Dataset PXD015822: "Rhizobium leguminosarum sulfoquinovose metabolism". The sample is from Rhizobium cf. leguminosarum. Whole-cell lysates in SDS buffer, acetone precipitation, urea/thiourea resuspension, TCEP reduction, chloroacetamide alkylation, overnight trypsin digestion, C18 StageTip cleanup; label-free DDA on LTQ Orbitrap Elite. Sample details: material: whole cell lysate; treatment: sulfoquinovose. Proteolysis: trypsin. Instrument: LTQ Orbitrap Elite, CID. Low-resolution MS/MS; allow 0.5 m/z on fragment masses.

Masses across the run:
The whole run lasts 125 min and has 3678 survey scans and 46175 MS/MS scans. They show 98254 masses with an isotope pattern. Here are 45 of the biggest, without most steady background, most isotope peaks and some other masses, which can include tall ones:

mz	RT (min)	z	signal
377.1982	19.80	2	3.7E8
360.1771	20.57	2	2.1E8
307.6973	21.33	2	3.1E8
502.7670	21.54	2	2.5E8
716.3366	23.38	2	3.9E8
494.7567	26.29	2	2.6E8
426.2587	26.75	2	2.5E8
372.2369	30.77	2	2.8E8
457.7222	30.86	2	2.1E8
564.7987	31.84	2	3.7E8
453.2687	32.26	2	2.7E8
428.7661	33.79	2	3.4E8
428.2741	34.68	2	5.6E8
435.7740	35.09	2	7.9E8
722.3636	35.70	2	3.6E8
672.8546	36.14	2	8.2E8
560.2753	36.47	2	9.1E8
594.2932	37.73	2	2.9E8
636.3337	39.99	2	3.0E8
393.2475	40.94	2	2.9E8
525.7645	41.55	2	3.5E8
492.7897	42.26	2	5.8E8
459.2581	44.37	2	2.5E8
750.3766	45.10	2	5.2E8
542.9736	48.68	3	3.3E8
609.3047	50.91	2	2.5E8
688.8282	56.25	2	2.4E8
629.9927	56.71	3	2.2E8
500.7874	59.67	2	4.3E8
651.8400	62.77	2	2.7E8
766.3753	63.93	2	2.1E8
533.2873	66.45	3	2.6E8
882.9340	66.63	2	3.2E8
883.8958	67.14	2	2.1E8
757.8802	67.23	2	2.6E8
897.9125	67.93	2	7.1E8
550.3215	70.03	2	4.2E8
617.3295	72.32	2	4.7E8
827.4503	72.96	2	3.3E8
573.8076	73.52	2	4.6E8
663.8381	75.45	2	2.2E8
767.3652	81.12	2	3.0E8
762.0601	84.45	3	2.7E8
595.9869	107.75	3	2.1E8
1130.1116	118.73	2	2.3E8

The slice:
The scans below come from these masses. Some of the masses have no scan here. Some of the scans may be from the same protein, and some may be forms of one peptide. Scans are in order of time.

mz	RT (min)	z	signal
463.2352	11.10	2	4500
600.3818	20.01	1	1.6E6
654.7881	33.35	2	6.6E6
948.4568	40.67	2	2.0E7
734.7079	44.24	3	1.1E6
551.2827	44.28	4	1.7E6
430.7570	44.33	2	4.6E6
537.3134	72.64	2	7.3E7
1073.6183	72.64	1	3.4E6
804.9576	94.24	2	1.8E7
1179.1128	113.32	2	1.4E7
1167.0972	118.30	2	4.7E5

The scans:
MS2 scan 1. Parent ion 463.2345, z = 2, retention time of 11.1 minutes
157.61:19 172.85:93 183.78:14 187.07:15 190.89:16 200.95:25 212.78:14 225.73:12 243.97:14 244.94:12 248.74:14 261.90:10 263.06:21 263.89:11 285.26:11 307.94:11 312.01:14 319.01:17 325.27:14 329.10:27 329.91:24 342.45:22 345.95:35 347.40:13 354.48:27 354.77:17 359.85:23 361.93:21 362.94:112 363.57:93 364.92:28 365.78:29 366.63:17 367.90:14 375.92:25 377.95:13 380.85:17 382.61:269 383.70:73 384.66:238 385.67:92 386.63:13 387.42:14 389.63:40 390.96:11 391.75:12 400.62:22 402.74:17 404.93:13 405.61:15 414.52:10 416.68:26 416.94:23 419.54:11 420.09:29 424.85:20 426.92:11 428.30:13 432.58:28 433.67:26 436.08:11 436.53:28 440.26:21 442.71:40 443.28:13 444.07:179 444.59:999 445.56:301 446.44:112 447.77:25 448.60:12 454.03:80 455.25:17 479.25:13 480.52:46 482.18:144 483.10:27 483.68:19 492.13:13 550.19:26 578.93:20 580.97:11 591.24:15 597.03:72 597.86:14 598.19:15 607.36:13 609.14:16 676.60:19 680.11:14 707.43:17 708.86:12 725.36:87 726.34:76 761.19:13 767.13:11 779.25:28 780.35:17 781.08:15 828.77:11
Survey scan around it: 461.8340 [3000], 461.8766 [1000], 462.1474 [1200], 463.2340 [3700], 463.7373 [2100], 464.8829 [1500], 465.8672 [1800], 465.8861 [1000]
Ions assigned: y4 482.18, y6 725.36, y6++ 362.94, b2 200.95, b3 329.10, b4 444.07, b7 779.25, a2 172.85, p-H2O++ 454.03, y4 isotope 483.10, b7 isotope 780.35
Peptide: SLKDYGDK (prob. 99%)

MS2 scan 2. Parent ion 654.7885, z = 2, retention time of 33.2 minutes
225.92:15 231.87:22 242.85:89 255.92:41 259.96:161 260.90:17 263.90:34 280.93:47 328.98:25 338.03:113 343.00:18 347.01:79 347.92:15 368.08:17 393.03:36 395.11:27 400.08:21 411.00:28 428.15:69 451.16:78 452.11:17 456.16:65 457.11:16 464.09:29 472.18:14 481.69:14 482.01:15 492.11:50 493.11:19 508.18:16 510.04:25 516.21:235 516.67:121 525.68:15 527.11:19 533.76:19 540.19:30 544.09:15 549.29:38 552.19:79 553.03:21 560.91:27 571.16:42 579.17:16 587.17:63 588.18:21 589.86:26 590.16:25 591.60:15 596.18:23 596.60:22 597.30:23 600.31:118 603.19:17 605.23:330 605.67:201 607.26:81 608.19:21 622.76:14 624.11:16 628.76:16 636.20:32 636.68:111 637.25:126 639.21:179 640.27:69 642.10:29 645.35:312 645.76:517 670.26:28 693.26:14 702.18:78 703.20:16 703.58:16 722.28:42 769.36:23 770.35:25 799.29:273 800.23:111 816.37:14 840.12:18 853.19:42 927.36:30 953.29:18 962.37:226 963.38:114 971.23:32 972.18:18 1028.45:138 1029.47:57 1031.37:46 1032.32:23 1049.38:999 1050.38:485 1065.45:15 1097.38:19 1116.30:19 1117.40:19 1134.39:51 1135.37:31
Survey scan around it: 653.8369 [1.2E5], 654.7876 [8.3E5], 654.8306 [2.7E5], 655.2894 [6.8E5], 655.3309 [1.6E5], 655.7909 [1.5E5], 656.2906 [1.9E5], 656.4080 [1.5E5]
Ions assigned: y2 338.03, y3 451.16, y4 552.19, y5 639.21, y6 799.29, y6++ 400.08, y7 962.37, y8 1049.38, y9++ 605.23, b2 259.96, b3 347.01, b4 510.04, b5 670.26, b8 971.23, b9 1134.39, y8-H2O 1031.37, y8-H2O++ 516.21, b3-H2O 328.98, b4-H2O 492.11, a5 642.10, p-H2O++ 645.76, y3 isotope 452.11, b4-H2O isotope 493.11, y4 isotope 553.03, y5 isotope 640.27, y6 isotope 800.23, y7 isotope 963.38, b8 isotope 972.18, y8 isotope 1050.38, b9 isotope 1135.37
Peptide: VC[Carbamidomethyl]SYC[Carbamidomethyl]STLYR (prob. 99%)

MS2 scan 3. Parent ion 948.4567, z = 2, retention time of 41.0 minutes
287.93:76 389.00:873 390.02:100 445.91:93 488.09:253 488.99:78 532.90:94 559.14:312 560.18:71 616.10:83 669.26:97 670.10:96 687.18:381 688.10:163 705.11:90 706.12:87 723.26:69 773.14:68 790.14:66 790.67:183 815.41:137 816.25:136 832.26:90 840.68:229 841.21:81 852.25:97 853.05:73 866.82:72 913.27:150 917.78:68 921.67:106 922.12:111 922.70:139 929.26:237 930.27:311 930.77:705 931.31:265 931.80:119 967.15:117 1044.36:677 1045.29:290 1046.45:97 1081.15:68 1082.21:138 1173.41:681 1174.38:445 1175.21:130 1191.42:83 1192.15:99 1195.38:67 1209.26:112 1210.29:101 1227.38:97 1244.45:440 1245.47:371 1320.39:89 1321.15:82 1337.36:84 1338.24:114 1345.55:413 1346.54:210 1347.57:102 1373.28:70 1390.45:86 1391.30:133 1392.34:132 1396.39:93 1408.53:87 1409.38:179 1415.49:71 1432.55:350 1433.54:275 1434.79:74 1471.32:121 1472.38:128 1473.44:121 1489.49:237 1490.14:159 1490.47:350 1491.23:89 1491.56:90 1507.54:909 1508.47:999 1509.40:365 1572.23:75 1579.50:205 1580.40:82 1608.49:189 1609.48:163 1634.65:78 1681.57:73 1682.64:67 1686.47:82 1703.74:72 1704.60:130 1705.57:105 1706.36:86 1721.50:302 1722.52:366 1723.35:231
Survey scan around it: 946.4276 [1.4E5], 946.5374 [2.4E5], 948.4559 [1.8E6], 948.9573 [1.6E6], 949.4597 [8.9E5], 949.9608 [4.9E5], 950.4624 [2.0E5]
Ions assigned: y2 287.93, y3 389.00, y4 488.09, y5 559.14, y6 687.18, y7 815.41, y8 929.26, y9 1044.36, y10 1173.41, y11 1244.45, y12 1345.55, y13 1432.55, y14 1579.50, y14++ 790.14, y15++ 840.68, b7 723.26, b8 852.25, b9 967.15, b10 1081.15, b11 1209.26, b12 1337.36, b13 1408.53, b14 1507.54, b15 1608.49, b16 1721.50, y6-H2O 669.26, y11-NH3 1227.38, y13-NH3 1415.49, b7-H2O 705.11, b12-NH3 1320.39, b13-H2O 1390.45, b13-NH3 1391.30, b14-H2O 1489.49, b14-NH3 1490.47, b16-H2O 1703.74, b16-NH3 1704.60, y3 isotope 390.02, y4 isotope 488.99, y5 isotope 560.18, y6 isotope 688.10, y9 isotope 1045.29, y10 isotope 1174.38, b11 isotope 1210.29, y11 isotope 1245.47, y12 isotope 1346.54, b13-NH3 isotope 1392.34, y13 isotope 1433.54, b14 isotope 1508.47, y14 isotope 1580.40, b15 isotope 1609.48, b16-NH3 isotope 1705.57, b16 isotope 1722.52
Peptide: SQTFSTAEDNQQAVTIR (prob. 99%)

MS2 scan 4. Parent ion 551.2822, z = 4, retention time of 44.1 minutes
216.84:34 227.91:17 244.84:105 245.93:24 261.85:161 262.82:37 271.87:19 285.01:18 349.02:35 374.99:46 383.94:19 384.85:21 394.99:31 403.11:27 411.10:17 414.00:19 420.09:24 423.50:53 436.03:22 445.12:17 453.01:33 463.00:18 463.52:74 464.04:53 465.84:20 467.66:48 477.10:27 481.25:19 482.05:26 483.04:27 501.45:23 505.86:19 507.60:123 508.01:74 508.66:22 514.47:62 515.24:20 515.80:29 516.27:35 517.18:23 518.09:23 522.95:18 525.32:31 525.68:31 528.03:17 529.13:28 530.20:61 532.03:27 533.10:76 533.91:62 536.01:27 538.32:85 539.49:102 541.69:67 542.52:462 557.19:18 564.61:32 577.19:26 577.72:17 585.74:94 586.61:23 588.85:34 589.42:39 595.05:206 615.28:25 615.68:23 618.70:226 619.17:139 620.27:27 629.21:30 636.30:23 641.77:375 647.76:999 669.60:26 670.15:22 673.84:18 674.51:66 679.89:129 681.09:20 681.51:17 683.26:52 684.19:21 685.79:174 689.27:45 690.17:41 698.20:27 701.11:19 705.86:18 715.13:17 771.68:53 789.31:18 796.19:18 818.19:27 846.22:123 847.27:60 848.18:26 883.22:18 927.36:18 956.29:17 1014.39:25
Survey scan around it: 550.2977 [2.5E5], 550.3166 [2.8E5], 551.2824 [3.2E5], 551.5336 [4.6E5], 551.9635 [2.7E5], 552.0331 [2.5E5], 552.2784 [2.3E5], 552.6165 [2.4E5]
Ions assigned: y4 530.20, y5 629.21, y7 846.22, y9 1014.39, y9++ 507.60, y17+++ 618.70, y18+++ 647.76, y19+++ 685.79, b2 261.85, b3 349.02, b4 420.09, b5 533.10, y18-H2O+++ 641.77, b2-NH3 244.84, b11-H2O++ 585.74, y16+++ or b11++ 595.05, y7 isotope 847.27
Peptide: FNSALKPSQTNPAGC[Carbamidomethyl]VFHVK (prob. 99%)

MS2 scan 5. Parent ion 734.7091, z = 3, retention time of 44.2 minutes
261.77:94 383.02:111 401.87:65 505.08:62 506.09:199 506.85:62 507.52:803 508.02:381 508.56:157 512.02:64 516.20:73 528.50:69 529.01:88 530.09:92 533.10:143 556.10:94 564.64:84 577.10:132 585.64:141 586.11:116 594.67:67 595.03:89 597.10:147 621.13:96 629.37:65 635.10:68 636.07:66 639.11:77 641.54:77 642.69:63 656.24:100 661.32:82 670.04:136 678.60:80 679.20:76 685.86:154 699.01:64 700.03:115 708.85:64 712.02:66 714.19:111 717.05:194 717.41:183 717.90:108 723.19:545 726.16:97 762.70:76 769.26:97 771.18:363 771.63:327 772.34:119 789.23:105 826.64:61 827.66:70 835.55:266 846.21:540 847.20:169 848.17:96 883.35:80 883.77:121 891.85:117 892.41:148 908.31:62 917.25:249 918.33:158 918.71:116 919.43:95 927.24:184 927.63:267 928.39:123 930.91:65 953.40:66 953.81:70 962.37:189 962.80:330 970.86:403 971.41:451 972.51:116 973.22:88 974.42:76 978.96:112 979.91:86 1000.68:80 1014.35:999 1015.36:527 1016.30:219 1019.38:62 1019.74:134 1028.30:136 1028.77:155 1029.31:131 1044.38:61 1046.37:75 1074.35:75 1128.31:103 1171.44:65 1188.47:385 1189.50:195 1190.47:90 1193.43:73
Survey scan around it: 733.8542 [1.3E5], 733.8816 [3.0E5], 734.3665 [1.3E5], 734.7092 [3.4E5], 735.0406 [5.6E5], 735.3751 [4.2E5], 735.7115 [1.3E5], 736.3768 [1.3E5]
Same neutral mass as scan 4, at another charge and at about the same time. The peaks in common include that scan's b2, b5, y4, y5, y7, y9 and y9++.
Ions assigned: y3 383.02, y4 530.09, y5 629.37, y6 789.23, y7 846.21, y8 917.25, y9 1014.35, y9++ 507.52, y10 1128.31, y10++ 564.64, y13++ 723.19, y14++ 771.63, y15++ 835.55, y16++ 891.85, y17++ 927.63, y18++ 971.41, b2 261.77, b5 533.10, b6 661.32, b9 973.22, b10 1074.35, b11 1188.47, b11++ 594.67, b18++ 978.96, b11-NH3 1171.44, y19+++ or b19+++ 685.86, b19++ or y19++ 1028.30, y7 isotope 847.20, y8 isotope 918.33, y9 isotope 1015.36, b11 isotope 1189.50
Peptide: FNSALKPSQTNPAGC[Carbamidomethyl]VFHVK (prob. 99%)

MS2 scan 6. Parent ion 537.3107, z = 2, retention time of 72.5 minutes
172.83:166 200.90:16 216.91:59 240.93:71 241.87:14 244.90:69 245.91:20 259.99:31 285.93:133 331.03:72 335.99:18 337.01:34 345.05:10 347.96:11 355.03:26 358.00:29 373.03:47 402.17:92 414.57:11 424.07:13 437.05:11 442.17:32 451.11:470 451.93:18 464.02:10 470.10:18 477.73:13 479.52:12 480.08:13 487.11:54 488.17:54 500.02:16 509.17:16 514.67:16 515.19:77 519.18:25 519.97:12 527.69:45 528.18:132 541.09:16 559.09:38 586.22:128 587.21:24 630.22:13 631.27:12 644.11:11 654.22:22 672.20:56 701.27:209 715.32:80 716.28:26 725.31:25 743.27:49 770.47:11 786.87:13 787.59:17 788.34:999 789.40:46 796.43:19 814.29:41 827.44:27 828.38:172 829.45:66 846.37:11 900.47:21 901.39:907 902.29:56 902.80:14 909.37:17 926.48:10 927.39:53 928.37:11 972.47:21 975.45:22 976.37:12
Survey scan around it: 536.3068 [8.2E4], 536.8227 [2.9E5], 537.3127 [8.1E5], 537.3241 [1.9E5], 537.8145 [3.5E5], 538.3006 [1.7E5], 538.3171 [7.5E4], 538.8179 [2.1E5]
Ions assigned: y2 259.99, y3 331.03, y4 402.17, y5 515.19, y6 586.22, y7 701.27, y8 788.34, y9 901.39, y9++ 451.11, y10 972.47, b2 172.83, b3 285.93, b4 373.03, b6 559.09, b7 672.20, b8 743.27, b9 814.29, b10 927.39, b4-H2O 355.03, b7-H2O 654.22, b8-H2O 725.31, a8 715.32, p-H2O++ 528.18, y6 isotope 587.21, y8 isotope 789.40, y9 isotope 902.29, b10 isotope 928.37
Peptide: TAISDAIAALK (prob. 99%)

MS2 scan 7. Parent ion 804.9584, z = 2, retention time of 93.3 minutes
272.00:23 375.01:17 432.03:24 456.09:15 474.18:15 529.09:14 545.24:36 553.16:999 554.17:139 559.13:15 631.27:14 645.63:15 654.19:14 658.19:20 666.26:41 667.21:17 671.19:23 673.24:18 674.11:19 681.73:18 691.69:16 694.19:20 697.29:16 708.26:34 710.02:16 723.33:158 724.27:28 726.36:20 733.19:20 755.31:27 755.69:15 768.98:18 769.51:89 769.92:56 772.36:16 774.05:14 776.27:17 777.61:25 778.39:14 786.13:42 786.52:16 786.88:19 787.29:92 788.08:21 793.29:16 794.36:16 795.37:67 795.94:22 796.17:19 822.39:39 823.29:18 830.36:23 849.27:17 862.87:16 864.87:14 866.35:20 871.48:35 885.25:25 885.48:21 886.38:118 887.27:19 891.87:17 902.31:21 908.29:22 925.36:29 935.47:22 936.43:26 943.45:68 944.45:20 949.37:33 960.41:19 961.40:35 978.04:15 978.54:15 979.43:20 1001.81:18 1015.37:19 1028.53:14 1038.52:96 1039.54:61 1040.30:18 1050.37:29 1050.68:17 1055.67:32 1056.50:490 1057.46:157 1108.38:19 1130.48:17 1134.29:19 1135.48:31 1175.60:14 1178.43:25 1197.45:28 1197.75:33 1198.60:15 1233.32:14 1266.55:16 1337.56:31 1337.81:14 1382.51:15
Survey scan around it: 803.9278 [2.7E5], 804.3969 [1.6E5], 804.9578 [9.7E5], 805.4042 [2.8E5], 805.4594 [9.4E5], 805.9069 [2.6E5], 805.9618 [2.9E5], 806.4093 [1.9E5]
Ions assigned: y2 272.00, y5 553.16, y6 666.26, y7 723.33, y8 822.39, y9 935.47, b7 787.29, b8 886.38, b9 943.45, b10 1056.50, b13 1337.56, b7-H2O 769.51, b9-H2O 925.36, b10-H2O 1038.52, b11-H2O 1135.48, p-H2O++ 795.94, y5 isotope 554.17, y6 isotope 667.21, y7 isotope 724.27, y8 isotope 823.29, b8 isotope 887.27, b9 isotope 944.45, b10 isotope 1057.46
Peptide: LLGQFDLVGLPPSPR (prob. 99%)

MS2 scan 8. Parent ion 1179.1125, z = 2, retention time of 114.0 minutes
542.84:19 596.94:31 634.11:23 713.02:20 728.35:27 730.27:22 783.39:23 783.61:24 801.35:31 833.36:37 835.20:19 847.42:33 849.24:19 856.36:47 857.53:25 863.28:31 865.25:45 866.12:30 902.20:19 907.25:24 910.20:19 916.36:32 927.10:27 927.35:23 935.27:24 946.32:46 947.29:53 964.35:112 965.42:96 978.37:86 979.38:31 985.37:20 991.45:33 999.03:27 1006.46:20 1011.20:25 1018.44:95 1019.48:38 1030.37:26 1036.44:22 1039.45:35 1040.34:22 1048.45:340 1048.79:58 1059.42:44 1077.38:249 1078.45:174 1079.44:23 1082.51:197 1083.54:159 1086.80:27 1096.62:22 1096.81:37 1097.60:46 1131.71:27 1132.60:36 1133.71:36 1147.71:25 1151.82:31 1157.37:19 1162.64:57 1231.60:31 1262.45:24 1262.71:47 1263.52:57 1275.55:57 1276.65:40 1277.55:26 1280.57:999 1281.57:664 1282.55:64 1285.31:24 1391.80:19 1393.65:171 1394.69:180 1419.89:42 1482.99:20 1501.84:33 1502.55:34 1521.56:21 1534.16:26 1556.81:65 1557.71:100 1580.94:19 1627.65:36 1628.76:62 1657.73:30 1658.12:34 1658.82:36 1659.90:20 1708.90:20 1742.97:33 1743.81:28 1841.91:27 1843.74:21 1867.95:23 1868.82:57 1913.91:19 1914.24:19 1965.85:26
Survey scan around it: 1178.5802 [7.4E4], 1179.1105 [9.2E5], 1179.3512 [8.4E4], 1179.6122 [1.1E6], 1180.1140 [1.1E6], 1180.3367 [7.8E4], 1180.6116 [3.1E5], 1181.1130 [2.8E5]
Ions assigned: none made
Peptide: unknown

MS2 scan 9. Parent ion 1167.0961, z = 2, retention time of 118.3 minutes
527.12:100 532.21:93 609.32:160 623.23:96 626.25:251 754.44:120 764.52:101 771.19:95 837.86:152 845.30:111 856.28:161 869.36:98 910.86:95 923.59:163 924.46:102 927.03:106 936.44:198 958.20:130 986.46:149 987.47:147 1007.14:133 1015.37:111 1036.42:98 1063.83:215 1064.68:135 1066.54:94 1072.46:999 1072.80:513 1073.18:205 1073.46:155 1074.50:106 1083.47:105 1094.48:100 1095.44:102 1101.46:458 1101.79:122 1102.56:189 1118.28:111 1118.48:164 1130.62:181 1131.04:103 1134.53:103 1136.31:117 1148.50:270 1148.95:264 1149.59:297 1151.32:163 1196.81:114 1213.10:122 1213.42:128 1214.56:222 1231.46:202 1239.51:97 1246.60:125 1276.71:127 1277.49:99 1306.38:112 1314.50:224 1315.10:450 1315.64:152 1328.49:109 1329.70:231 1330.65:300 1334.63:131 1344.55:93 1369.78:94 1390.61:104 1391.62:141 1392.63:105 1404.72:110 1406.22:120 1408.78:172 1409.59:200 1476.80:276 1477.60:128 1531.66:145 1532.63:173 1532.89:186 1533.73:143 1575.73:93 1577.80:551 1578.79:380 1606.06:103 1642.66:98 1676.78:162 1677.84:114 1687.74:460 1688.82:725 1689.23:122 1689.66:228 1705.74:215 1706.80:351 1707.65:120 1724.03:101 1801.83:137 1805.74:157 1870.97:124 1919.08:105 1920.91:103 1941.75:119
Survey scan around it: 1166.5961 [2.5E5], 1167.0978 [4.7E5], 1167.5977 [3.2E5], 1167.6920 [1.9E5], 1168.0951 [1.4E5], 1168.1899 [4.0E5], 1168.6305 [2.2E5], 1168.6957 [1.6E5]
Ions assigned: y5 532.21, y11 1101.46, y13 1329.70, y14 1476.80, y15 1577.80, y16 1676.78, y17 1805.74, y18 1919.08, y20++ 1072.46, b5 527.12, b8 856.28, b10 1118.48, b11 1231.46, b14 1531.66, b12-H2O 1328.49, y10 or b9-NH3 986.46, y12 or b11-NH3 1214.56, y14 isotope 1477.60, y15 isotope 1578.79, y16 isotope 1677.84
Peptide: GMPQIEVTFDIDANGIVQVSAK via the M+1 peak (prob. 98%)

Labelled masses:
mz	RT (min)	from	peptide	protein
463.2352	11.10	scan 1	SLKDYGDK	dnaK
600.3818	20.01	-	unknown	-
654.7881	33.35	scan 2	VC[Carbamidomethyl]SYC[Carbamidomethyl]STLYR	Zinc finger CHCC-type domain-containing protein (A0A154IDH4)
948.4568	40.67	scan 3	SQTFSTAEDNQQAVTIR	dnaK
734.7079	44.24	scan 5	FNSALKPSQTNPAGC[Carbamidomethyl]VFHVK	Zinc finger CHCC-type domain-containing protein (A0A154IDH4)
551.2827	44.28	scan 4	FNSALKPSQTNPAGC[Carbamidomethyl]VFHVK	Zinc finger CHCC-type domain-containing protein (A0A154IDH4)
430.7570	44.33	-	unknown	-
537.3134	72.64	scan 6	TAISDAIAALK	dnaK
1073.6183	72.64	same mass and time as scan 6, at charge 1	TAISDAIAALK	dnaK
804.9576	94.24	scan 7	LLGQFDLVGLPPSPR	dnaK
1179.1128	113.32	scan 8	unknown	-
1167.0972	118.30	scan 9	GMPQIEVTFDIDANGIVQVSAK via the M+1 peak	dnaK

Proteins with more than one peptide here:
- Scans 1, 3, 6, 7 and 9: 5 peptides of Chaperone protein DnaK (dnaK, B5ZWQ2, Rhizobium leguminosarum). These scans cover residues 418-434, 448-484, 544-551 and 558-568 of its 639 residues.
- Scans 2, 4 and 5: 2 peptides of Zinc finger CHCC-type domain-containing protein (A4A59_03440, A0A154IDH4, Rhizobium leguminosarum). These scans cover residues 50-79 of its 81 residues.